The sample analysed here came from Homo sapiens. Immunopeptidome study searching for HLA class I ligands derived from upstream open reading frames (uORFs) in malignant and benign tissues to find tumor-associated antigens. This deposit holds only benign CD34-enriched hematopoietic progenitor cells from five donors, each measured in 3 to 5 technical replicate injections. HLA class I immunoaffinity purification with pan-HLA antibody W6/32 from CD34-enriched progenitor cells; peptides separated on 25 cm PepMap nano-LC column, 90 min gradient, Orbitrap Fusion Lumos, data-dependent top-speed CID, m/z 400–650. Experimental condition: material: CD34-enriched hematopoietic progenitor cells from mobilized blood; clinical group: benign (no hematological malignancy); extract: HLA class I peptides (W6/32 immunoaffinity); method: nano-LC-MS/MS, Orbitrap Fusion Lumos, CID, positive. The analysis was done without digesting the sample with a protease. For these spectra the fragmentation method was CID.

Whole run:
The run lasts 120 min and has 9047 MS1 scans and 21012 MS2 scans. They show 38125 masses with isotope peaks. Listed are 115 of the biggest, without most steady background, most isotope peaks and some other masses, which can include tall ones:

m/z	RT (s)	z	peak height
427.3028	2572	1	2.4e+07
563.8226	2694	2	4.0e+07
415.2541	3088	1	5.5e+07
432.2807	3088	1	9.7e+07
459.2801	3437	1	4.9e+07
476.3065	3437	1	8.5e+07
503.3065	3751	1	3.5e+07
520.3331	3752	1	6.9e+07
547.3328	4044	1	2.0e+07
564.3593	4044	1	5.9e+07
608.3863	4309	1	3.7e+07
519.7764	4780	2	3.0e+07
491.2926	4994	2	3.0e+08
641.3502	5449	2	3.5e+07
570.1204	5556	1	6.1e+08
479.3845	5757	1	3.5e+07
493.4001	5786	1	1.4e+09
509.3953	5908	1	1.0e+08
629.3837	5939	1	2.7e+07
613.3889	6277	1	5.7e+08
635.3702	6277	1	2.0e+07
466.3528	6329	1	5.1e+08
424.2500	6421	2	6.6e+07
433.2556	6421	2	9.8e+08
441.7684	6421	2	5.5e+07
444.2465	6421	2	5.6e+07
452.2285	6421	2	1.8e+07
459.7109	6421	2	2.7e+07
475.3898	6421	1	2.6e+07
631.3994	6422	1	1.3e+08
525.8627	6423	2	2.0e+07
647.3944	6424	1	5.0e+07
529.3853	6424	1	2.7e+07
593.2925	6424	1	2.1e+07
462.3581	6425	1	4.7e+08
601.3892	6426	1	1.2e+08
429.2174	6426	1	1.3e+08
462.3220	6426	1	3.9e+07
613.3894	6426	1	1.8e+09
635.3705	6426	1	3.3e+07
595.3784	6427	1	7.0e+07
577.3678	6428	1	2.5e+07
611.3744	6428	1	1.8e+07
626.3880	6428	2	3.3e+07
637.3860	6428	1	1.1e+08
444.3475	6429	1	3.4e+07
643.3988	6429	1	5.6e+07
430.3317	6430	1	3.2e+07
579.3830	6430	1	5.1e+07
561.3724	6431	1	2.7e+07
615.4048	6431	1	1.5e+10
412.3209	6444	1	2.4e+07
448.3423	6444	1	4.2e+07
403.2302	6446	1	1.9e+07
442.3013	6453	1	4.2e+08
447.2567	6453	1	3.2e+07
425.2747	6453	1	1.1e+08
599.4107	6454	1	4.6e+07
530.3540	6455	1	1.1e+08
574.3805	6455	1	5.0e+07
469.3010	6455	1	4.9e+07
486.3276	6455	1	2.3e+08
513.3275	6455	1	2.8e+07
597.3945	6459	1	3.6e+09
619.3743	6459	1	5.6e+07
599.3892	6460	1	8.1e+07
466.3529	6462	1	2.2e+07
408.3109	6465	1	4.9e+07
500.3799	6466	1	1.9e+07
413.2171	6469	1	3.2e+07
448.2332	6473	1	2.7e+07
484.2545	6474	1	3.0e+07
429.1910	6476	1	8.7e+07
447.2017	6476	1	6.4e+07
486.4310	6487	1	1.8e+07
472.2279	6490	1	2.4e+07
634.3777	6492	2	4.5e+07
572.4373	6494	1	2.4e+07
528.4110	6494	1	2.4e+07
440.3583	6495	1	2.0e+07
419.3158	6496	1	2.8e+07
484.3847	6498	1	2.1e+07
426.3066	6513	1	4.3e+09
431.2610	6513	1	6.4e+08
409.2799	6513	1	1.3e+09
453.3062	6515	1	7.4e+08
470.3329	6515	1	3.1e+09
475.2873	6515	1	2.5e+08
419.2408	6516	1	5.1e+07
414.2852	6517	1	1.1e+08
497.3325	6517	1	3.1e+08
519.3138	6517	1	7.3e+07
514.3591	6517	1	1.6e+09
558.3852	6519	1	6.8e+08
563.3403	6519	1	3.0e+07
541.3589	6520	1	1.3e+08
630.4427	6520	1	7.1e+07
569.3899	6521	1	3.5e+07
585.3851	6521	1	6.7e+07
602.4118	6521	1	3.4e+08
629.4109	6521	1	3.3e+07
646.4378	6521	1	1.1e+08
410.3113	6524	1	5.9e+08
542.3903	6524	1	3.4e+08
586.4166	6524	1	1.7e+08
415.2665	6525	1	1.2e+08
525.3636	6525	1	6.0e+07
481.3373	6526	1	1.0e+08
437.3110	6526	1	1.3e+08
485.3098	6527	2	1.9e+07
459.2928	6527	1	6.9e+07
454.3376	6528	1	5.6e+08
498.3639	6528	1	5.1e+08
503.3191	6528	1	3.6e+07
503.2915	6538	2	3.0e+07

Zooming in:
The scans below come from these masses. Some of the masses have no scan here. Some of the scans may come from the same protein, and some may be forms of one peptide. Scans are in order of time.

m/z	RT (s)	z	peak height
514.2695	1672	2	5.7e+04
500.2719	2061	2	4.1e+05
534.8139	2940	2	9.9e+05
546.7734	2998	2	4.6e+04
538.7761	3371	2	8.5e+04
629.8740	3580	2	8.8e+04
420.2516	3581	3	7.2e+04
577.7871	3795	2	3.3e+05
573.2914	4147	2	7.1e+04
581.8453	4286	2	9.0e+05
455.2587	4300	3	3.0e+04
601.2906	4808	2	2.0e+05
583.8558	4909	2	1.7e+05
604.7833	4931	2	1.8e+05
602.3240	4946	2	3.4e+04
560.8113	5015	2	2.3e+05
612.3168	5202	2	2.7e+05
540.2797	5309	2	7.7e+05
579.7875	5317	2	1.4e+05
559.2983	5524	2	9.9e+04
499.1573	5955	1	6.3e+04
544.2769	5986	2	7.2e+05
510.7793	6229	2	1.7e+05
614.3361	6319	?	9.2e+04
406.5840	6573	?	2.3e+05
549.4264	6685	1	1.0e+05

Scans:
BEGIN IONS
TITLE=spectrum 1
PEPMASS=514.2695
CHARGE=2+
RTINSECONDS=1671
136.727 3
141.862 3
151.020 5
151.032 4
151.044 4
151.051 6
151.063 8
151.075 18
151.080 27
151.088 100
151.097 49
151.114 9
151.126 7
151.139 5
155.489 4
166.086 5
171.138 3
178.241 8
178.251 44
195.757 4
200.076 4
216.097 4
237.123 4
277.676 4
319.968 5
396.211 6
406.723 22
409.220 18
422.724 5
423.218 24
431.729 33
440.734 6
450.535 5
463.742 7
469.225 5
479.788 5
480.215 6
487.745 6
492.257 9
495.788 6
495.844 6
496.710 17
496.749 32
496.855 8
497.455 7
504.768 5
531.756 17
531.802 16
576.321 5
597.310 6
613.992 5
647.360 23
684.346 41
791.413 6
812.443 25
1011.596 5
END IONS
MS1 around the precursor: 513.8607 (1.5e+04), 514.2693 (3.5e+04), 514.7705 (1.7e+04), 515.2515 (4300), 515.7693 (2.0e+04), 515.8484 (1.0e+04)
First choice: TNKSRGFAF
Probability: 99%
Matched peaks:
- y1, 166.086
- y2, 237.123
- y5, 597.310
- y6, 684.346
- y7, 812.443
- y7²⁺, 406.723
- y8²⁺, 463.742
- b2, 216.097
- b7, 791.413
- b7²⁺, 396.211
- b8²⁺, 431.729
- b8-H2O²⁺, 422.724
- b8-NH3²⁺, 423.218

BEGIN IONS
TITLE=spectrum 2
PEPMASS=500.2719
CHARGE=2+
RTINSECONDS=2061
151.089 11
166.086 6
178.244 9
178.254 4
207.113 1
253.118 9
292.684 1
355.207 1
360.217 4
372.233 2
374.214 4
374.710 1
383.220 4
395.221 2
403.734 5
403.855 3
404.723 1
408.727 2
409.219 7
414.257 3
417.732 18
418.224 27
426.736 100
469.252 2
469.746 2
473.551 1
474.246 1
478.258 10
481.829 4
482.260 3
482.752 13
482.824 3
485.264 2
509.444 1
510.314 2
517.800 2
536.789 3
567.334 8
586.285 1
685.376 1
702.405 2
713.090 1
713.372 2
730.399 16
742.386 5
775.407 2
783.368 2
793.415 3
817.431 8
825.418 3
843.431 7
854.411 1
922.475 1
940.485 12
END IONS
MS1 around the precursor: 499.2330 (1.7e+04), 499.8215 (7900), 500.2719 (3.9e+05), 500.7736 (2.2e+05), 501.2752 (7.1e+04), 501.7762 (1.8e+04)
First choice: RTRIGYSF
Probability: 99%
Matched peaks:
- y1, 166.086
- y2, 253.118
- y5, 586.285
- y6, 742.386
- y7, 843.431
- b3, 414.257
- b5²⁺, 292.684
- b6²⁺, 374.214
- b7²⁺, 417.732
- y7-H2O, 825.418
- b4-NH3, 510.314
- b5-NH3, 567.334
- b6-NH3, 730.399
- b7-NH3, 817.431
- b7-H2O²⁺, 408.727
- b7-NH3²⁺, 409.219

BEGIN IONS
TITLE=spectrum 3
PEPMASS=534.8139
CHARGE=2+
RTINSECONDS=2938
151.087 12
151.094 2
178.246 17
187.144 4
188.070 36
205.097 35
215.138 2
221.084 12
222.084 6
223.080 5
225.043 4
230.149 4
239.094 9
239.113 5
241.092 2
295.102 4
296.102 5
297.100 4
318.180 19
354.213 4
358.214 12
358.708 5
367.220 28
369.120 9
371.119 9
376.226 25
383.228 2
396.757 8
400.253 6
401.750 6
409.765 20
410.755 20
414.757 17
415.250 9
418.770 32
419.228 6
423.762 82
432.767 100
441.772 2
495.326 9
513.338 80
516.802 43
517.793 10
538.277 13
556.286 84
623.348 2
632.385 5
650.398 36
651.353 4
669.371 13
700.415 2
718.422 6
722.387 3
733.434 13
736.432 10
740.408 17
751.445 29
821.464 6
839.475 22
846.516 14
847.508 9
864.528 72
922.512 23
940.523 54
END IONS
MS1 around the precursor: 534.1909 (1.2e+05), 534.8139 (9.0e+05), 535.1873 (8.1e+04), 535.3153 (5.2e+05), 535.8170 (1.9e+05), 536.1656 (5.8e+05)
First choice: KTVAIHTLW
Probability: 99%
Matched peaks:
- y1, 205.097
- y2, 318.180
- y3, 419.228
- y4, 556.286
- y5, 669.371
- y6, 740.408
- y7, 839.475
- y8, 940.523
- b2, 230.149
- b4, 400.253
- b5, 513.338
- b6, 650.398
- b7, 751.445
- b7²⁺, 376.226
- b8, 864.528
- b8²⁺, 432.767
- y4-H2O, 538.277
- y5-H2O, 651.353
- y7-H2O, 821.464
- y8-H2O, 922.512
- b4-NH3, 383.228
- b5-H2O, 495.326
- b6-H2O, 632.385
- b7-H2O, 733.434
- b7-H2O²⁺, 367.220
- b8-H2O, 846.516
- b8-NH3, 847.508
- b8-H2O²⁺, 423.762
- TL-CO internal, 187.144
- TL internal, 215.138
- HT internal, 239.113

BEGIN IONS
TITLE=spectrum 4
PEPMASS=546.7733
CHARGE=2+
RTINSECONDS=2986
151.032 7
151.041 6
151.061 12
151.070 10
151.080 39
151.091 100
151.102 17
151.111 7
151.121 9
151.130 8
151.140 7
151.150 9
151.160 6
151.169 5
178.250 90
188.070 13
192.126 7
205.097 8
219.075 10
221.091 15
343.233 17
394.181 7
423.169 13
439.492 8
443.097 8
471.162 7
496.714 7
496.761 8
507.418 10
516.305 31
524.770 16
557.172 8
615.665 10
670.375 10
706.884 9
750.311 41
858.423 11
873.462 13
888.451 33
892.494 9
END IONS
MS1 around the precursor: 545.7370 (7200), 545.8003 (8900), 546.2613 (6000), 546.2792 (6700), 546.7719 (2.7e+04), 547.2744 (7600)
First choice: KTLPTEAM(ox)W
Probability: 90%
Matched peaks:
- y1, 205.097
- y3, 423.169
- y6, 750.311
- b3, 343.233
- b6, 670.375
- b8, 888.451

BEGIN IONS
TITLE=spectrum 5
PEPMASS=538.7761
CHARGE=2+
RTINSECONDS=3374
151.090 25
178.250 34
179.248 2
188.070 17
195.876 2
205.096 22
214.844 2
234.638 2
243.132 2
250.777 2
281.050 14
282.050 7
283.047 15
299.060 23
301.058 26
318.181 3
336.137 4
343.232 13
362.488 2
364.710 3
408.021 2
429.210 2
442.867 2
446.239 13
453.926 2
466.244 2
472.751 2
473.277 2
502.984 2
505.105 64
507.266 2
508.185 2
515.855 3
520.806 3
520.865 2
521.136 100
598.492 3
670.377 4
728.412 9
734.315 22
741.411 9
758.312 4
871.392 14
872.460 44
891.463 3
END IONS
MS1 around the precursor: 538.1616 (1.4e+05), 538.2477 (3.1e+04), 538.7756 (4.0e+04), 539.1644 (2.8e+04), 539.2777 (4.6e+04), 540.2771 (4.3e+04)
Relative to scan 4, this peptide measures about 15.99 Da lighter. The peaks in common include that scan's b3, b6 and y1. Shifted by that mass: scan 4's y6 to 734.315.
First choice: KTLPTEAMW
Probability: 99%
Matched peaks:
- y1, 205.096
- y2, 336.137
- y6, 734.315
- b3, 343.232
- b6, 670.377
- b7, 741.411

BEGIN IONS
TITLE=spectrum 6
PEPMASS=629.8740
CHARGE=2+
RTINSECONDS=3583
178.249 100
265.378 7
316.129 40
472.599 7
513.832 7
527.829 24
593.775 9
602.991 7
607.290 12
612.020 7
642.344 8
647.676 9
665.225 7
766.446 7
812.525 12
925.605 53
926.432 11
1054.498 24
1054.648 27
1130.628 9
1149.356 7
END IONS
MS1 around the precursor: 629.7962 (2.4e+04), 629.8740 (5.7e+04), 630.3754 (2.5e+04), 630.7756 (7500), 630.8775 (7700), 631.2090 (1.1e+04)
First choice: KVLKETLIEW
Probability: 90%
Matched peaks:
- y9, 1130.628
- b7, 812.525
- b8, 925.605
- b9, 1054.648
- b9²⁺, 527.829
- y2-H2O, 316.129

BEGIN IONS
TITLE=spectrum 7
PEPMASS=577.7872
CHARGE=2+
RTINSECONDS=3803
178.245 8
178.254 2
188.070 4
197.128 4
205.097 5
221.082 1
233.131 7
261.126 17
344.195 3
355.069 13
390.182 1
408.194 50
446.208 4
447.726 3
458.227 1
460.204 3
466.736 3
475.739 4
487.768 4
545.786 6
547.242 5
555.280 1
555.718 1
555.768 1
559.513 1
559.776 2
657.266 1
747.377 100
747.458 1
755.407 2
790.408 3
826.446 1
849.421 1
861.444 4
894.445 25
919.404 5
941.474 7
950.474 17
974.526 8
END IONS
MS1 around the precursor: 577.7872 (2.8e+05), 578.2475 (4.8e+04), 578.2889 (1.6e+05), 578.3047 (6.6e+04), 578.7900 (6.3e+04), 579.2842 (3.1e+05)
First choice: M(ox)LFPSRTTW
Probability: 99%
Matched peaks:
- y1, 205.097
- y6, 747.377
- y7, 894.445
- y7²⁺, 447.726
- b2, 261.126
- b3, 408.194
- b7, 849.421
- b8, 950.474
- b8²⁺, 475.739
- b2-CH4SO, 197.128
- b3-CH4SO, 344.195
- b3-H2O, 390.182
- b8-H2O²⁺, 466.736
- a2, 233.131
- parent-CH4SO²⁺, 545.786

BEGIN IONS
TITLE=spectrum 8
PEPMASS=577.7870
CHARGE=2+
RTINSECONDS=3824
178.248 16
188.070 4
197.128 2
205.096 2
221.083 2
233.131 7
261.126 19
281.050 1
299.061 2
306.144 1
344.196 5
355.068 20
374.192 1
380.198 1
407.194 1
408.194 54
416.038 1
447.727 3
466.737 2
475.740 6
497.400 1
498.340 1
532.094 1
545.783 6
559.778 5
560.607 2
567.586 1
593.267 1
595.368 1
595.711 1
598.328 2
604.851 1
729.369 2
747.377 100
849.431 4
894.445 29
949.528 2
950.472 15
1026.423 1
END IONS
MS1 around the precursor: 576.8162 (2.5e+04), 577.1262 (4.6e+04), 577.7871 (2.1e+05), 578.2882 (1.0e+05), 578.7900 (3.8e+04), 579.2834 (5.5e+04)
The same precursor as scan 7 and at about the same time. Shared peaks include scan 7's b3, b7, b8, b8²⁺, y1, y6, y7 and y7²⁺.
First choice: M(ox)LFPSRTTW
Probability: 99%
Matched peaks:
- y1, 205.096
- y2, 306.144
- y3, 407.194
- y6, 747.377
- y6²⁺, 374.192
- y7, 894.445
- y7²⁺, 447.727
- b2, 261.126
- b3, 408.194
- b7, 849.431
- b8, 950.472
- b8²⁺, 475.740
- y6-H2O, 729.369
- b2-CH4SO, 197.128
- b3-CH4SO, 344.196
- b8-H2O²⁺, 466.737
- a2, 233.131
- a3, 380.198
- parent-CH4SO²⁺, 545.783

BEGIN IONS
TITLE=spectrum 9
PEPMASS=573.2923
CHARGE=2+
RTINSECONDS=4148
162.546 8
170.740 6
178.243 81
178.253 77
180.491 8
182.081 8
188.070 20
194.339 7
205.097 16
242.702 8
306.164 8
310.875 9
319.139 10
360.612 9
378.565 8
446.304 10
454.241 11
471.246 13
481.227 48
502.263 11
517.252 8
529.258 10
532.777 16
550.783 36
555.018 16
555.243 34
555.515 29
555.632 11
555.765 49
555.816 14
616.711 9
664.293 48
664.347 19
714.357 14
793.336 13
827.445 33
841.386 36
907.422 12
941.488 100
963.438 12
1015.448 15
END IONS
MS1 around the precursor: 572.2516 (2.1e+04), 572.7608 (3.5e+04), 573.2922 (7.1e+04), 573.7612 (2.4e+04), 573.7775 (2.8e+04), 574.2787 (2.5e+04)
First choice: RAPEIM(ox)LNW
Probability: 99%
Matched peaks:
- y1, 205.097
- y2, 319.139
- b4, 454.241
- b6, 714.357
- b7, 827.445
- b8, 941.488
- b8²⁺, 471.246

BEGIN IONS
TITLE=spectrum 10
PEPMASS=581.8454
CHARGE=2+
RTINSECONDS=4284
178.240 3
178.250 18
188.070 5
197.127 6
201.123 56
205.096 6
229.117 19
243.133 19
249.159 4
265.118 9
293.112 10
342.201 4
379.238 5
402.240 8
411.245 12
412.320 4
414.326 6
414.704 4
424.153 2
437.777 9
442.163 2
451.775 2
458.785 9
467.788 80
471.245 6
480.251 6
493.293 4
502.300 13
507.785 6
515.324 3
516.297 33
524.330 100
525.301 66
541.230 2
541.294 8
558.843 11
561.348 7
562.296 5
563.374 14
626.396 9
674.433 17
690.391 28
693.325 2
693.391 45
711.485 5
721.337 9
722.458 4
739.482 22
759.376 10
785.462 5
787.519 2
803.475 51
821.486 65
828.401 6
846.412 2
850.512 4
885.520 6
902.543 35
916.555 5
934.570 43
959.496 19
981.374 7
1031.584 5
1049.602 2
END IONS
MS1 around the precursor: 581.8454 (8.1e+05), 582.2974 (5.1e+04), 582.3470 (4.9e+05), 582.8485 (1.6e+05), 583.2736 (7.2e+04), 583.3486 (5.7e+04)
First choice: DILKRLYEL
Probability: 99%
Matched peaks:
- y5, 693.391
- y6, 821.486
- y6²⁺, 411.245
- y7, 934.570
- y7²⁺, 467.788
- y8²⁺, 524.330
- b2, 229.117
- b3, 342.201
- b5, 626.396
- b6, 739.482
- b7, 902.543
- b7²⁺, 451.775
- b8, 1031.584
- b8²⁺, 516.297
- y2-H2O, 243.133
- y6-H2O, 803.475
- y6-H2O²⁺, 402.240
- y7-H2O, 916.555
- y7-H2O²⁺, 458.785
- y8-H2O²⁺, 515.324
- b6-NH3, 722.458
- b7-NH3, 885.520
- b8-NH3²⁺, 507.785
- a2, 201.123
- a6, 711.485
- YE-CO internal, 265.118
- YE internal, 293.112
- KRLY internal, 561.348
- RLYE internal, 562.296

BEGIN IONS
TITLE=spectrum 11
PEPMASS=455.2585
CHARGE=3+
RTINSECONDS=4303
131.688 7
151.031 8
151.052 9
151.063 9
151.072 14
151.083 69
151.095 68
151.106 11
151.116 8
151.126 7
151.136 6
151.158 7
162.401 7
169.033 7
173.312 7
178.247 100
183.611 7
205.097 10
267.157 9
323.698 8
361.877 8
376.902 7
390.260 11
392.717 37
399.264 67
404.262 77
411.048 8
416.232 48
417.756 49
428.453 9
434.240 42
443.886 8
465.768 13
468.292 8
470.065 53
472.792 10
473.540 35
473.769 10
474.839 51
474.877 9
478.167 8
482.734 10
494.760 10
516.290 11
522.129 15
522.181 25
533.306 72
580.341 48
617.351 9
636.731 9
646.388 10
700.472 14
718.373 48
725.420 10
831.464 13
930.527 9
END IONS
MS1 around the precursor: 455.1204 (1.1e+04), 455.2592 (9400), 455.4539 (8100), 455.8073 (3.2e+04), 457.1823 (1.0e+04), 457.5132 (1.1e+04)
First choice: KAFEELLVTKW
Probability: 98%
Matched peaks:
- y1, 205.097
- y3, 434.240
- y4, 533.306
- y4²⁺, 267.157
- y5, 646.388
- y5²⁺, 323.698
- b6, 718.373
- b7, 831.464
- b7²⁺, 416.232
- b8, 930.527
- b8²⁺, 465.768
- b9²⁺, 516.290
- b10²⁺, 580.341

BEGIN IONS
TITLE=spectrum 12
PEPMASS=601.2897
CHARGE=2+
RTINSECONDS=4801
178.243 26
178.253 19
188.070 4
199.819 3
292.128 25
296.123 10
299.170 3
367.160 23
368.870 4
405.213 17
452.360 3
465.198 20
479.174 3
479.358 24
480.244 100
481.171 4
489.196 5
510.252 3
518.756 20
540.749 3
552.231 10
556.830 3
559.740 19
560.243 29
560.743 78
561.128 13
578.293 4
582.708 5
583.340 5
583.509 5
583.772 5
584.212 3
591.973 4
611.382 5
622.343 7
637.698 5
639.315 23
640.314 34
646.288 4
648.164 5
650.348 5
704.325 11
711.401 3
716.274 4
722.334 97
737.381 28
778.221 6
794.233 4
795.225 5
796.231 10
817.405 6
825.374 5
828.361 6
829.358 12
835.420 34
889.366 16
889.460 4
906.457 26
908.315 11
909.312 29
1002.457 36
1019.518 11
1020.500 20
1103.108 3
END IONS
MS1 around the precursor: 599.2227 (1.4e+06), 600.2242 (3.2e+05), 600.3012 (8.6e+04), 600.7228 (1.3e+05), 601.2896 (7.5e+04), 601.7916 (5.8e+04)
First choice: YSDVSGLLANY
Probability: 99%
Matched peaks:
- y2, 296.123
- y3, 367.160
- y4, 480.244
- y6, 650.348
- y7, 737.381
- b4, 465.198
- b5, 552.231
- b7, 722.334
- b8, 835.420
- b9, 906.457
- b10, 1020.500
- b7-H2O, 704.325
- b8-H2O, 817.405
- LAN internal, 299.170

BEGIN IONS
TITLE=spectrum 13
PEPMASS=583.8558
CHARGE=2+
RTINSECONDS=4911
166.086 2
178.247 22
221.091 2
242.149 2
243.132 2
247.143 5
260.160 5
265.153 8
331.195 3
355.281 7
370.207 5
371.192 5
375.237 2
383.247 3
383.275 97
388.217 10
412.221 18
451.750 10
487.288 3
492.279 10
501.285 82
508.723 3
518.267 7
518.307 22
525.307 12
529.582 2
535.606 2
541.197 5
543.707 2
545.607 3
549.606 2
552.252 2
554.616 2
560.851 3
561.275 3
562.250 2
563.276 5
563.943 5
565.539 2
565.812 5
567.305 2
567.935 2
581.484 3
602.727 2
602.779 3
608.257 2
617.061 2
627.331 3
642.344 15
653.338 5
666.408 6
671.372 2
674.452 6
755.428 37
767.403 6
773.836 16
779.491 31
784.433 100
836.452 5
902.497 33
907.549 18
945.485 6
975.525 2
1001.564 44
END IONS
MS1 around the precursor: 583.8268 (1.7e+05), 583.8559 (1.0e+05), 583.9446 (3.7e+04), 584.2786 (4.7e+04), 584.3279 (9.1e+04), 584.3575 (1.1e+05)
First choice: RIIPWIQQL
Probability: 99%
Matched peaks:
- y2, 260.160
- y3, 388.217
- y6, 784.433
- b3, 383.275
- b5, 666.408
- b6, 779.491
- b7, 907.549
- b8²⁺, 518.307
- y2-H2O, 242.149
- y2-NH3, 243.132
- y3-H2O, 370.207
- y3-NH3, 371.192
- y6-NH3, 767.403
- a3, 355.281
- PWIQQ internal, 653.338
Probable second peptide in the scan: KTTPDVIFVF (2+), giving y1 166.086, y2 265.153, b3 331.195, y3 412.221, y4 525.307, b6 642.344, b7 755.428, y7 836.452, b8 902.497, b9 1001.564

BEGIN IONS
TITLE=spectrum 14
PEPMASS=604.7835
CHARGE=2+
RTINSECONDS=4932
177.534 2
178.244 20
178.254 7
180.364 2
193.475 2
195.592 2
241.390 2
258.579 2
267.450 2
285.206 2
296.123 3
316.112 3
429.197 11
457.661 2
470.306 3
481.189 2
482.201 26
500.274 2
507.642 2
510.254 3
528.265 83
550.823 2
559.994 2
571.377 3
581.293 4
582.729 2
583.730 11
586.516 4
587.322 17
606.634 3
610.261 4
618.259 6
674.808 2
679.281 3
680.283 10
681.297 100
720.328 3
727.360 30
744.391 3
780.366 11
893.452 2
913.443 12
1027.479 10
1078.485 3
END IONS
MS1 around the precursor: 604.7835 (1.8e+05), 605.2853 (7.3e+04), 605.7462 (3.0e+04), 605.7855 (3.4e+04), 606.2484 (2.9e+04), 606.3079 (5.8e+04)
First choice: DAELVAQWNY
Probability: 99%
Matched peaks:
- y2, 296.123
- y3, 482.201
- y4, 610.261
- y5, 681.297
- y6, 780.366
- y7, 893.452
- b3, 316.112
- b4, 429.197
- b5, 528.265
- b7, 727.360
- b8, 913.443
- b9, 1027.479
- b5-H2O, 510.254
- b6-H2O, 581.293

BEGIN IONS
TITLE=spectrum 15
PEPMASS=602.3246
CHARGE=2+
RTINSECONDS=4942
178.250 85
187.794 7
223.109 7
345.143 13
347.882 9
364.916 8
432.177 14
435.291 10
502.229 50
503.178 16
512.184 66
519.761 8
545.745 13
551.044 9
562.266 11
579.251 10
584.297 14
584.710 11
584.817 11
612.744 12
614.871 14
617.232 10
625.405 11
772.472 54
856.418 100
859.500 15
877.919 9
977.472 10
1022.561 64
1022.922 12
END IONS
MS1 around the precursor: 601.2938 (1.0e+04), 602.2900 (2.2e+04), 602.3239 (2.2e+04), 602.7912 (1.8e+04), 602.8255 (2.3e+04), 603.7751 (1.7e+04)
First choice: LLERLFSYY
Probability: 99%
Matched peaks:
- y2, 345.143
- y3, 432.177
- y4, 579.251
- y7, 977.472
- b5, 625.405
- b6, 772.472
- b7, 859.500
- b8, 1022.561

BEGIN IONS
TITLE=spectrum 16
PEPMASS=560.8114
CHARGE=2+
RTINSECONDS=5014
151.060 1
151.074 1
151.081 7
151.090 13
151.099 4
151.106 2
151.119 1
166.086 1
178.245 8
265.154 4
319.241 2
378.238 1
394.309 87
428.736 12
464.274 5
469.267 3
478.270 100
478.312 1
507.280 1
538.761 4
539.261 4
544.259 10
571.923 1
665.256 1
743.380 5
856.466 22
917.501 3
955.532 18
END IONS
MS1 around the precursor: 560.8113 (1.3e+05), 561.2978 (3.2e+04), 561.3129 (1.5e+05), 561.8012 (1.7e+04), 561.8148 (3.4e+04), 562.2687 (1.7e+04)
First choice: RTWVAELVF
Probability: 99%
Matched peaks:
- y1, 166.086
- y2, 265.154
- y3, 378.238
- y4, 507.280
- b6, 743.380
- b7, 856.466
- b7²⁺, 428.736
- b8, 955.532
- b8²⁺, 478.270
- b8-H2O²⁺, 469.267

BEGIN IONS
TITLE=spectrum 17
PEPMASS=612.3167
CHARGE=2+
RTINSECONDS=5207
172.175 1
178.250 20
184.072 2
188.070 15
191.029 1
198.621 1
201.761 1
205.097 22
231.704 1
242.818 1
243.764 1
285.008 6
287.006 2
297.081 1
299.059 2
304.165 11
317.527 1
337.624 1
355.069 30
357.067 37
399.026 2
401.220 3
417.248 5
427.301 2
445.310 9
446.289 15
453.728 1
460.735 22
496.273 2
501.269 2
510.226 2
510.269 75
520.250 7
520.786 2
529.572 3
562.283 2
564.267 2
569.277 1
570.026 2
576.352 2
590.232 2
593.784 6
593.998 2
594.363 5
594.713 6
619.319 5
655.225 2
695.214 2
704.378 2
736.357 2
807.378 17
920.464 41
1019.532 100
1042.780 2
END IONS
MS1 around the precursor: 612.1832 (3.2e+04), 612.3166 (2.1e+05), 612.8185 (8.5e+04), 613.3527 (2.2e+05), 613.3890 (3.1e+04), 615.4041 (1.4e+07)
First choice: RSFEVGMLVW
Probability: 99%
Matched peaks:
- y1, 205.097
- y2, 304.165
- y3, 417.248
- y6, 704.378
- b4, 520.250
- b5, 619.319
- b7, 807.378
- b8, 920.464
- b8²⁺, 460.735
- b9, 1019.532
- b9²⁺, 510.269
- b9-H2O²⁺, 501.269
- VGML internal, 401.220

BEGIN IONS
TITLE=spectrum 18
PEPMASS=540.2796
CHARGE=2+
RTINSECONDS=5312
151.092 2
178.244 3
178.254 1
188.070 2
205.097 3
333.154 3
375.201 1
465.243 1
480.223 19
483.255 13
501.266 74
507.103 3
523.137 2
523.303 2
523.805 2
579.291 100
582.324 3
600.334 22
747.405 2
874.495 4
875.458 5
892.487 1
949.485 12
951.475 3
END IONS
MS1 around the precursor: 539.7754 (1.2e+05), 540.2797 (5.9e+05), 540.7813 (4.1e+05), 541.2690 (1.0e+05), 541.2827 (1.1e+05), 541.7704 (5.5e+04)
First choice: ATASGIVFQW
Probability: 90%
Matched peaks:
- y1, 205.097
- y2, 333.154
- y3, 480.223
- y4, 579.291
- b6, 501.266
- b7, 600.334
- b8, 747.405
- b9, 875.458
- b6-H2O, 483.255
- b7-H2O, 582.324
- VFQ internal, 375.201

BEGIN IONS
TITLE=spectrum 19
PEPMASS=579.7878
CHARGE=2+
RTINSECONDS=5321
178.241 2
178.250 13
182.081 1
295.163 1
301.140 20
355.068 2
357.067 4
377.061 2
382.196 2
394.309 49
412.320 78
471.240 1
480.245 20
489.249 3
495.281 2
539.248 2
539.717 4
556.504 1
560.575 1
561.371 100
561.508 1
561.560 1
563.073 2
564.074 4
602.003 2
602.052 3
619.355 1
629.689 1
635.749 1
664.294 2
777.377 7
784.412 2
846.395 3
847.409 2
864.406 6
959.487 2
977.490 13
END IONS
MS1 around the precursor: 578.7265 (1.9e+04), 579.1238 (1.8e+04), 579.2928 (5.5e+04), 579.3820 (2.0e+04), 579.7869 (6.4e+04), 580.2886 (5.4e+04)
First choice: QVDSSFLSLY
Probability: 90%
Matched peaks:
- y1, 182.081
- y2, 295.163
- y3, 382.196
- y4, 495.281
- b6, 664.294
- b7, 777.377
- b8, 864.406
- b9, 977.490
- b8-H2O, 846.395
- b9-H2O, 959.487

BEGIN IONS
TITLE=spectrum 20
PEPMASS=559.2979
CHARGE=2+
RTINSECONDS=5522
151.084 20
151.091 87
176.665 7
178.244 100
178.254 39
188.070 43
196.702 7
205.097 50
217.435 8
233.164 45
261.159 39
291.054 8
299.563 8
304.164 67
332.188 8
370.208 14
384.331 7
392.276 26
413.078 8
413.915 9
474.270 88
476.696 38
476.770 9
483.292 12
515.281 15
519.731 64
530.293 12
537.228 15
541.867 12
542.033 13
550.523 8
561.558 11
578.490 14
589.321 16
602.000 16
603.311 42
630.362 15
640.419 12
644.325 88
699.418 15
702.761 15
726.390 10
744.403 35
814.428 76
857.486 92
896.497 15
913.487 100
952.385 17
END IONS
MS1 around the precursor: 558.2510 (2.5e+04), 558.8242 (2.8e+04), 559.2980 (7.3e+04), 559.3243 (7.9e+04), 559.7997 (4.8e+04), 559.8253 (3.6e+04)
First choice: TSVNLEGIVW
Probability: 90%
Matched peaks:
- y1, 205.097
- y2, 304.164
- y4, 474.270
- y5, 603.311
- b5, 515.281
- b6, 644.325
- b8, 814.428
- b9, 913.487
Probable second peptide in the scan: FLINFIHTL (2+), giving b2 261.159, y3 370.208, y4 483.292, y5 630.362, y6 744.403, y7 857.486

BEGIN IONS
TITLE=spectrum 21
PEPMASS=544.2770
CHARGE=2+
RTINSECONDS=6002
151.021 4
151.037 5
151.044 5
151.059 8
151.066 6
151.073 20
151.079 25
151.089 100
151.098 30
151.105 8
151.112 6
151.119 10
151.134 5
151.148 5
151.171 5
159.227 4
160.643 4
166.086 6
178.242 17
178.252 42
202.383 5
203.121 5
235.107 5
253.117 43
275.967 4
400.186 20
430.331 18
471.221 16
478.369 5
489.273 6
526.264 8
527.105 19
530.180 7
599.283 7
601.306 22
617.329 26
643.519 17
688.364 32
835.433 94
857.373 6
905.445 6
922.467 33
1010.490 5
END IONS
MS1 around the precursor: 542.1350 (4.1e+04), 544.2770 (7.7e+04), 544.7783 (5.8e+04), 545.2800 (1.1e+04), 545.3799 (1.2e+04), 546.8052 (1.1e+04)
First choice: VLFEQAFSF
Probability: 99%
Matched peaks:
- y1, 166.086
- y2, 253.117
- y3, 400.186
- y4, 471.221
- y5, 599.283
- b4, 489.273
- b5, 617.329
- b6, 688.364
- b7, 835.433
- b8, 922.467
- y2-H2O, 235.107
- y7-H2O, 857.373
- b8-NH3, 905.445

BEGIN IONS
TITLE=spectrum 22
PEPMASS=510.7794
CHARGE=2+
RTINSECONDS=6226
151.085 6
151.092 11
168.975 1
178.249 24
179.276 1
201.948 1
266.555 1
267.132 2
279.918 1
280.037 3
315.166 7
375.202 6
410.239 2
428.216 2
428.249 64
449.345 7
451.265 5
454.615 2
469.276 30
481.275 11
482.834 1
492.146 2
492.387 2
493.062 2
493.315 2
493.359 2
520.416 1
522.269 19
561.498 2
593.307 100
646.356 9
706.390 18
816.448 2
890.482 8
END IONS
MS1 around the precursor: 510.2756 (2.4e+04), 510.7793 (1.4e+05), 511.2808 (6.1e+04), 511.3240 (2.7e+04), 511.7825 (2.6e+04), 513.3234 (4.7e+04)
First choice: GSAVIAFGLW
Probability: 99%
Matched peaks:
- y3, 375.202
- y4, 522.269
- y5, 593.307
- y6, 706.390
- b4, 315.166
- b5, 428.249
- b7, 646.356
- b5-H2O, 410.239
- b6-H2O, 481.275

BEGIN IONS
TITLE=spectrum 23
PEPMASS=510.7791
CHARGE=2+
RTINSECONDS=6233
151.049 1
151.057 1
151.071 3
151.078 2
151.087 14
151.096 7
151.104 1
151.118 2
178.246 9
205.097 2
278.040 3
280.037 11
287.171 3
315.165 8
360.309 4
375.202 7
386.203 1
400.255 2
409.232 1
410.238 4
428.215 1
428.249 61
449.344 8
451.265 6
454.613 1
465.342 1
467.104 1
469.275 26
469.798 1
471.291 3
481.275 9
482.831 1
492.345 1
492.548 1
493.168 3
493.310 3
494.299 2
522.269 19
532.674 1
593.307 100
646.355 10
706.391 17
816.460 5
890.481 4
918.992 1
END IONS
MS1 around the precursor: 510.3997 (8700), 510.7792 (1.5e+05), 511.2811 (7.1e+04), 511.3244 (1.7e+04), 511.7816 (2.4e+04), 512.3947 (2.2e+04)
The same precursor as scan 22 and at about the same time. Recurring here: that scan's b4, b5, b7, y3, y4, y5 and y6.
First choice: GSAVIAFGLW
Probability: 99%
Matched peaks:
- y1, 205.097
- y3, 375.202
- y4, 522.269
- y5, 593.307
- y6, 706.391
- b4, 315.165
- b5, 428.249
- b7, 646.355
- b9, 816.460
- b5-H2O, 410.238
- b6-H2O, 481.275
- a4, 287.171
- a5, 400.255

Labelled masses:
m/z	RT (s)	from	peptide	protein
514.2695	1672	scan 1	TNKSRGFAF	RBMX (or a close relative)
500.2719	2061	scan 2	RTRIGYSF	UTP6
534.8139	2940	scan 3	KTVAIHTLW	INPP5D
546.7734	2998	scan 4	KTLPTEAM(ox)W	UTP6
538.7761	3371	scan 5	KTLPTEAMW	UTP6
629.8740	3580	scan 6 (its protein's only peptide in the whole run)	KVLKETLIEW	RPAP2 (rests on one peptide)
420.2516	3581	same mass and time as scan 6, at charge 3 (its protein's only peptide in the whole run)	KVLKETLIEW	RPAP2 (rests on one peptide)
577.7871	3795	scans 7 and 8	M(ox)LFPSRTTW	MAP4K1
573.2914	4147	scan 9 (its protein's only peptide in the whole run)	RAPEIM(ox)LNW	MAPK14 (or a close relative) (rests on one peptide)
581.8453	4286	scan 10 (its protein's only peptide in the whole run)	DILKRLYEL	AIMP2 (rests on one peptide)
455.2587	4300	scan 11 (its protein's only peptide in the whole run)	KAFEELLVTKW	SNAPC4 (rests on one peptide)
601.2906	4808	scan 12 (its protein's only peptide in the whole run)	YSDVSGLLANY	INO80C (rests on one peptide)
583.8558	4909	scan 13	RIIPWIQQL	MED14
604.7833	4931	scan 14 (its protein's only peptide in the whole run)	DAELVAQWNY	RTF2 (rests on one peptide)
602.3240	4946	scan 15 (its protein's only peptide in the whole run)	LLERLFSYY	MYO18A (rests on one peptide)
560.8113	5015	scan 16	RTWVAELVF	MED14
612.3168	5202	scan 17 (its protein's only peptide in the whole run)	RSFEVGMLVW	PWWP3A (rests on one peptide)
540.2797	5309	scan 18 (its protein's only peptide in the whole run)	ATASGIVFQW	SERGEF (rests on one peptide)
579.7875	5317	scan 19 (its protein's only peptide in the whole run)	QVDSSFLSLY	ARMC10 (rests on one peptide)
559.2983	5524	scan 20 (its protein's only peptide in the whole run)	TSVNLEGIVW	ZNF609 (or a close relative) (rests on one peptide)
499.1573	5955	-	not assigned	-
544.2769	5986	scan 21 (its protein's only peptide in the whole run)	VLFEQAFSF	RCOR1 (or a close relative) (rests on one peptide)
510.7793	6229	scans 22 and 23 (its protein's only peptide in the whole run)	GSAVIAFGLW	TSPAN2 (rests on one peptide)
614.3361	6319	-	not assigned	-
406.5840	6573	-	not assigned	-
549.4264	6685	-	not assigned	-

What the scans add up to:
- Scans 2, 4 and 5: 2 peptides of U3 small nucleolar RNA-associated protein 6 homolog (UTP6, Q9NYH9). These scans cover residues 72-79 and 318-326 of its 597 residues.
- Scans 13 and 16: 2 peptides of Mediator of RNA polymerase II transcription subunit 14 (MED14, O60244). These scans cover residues 488-496 and 718-726 of its 1454 residues.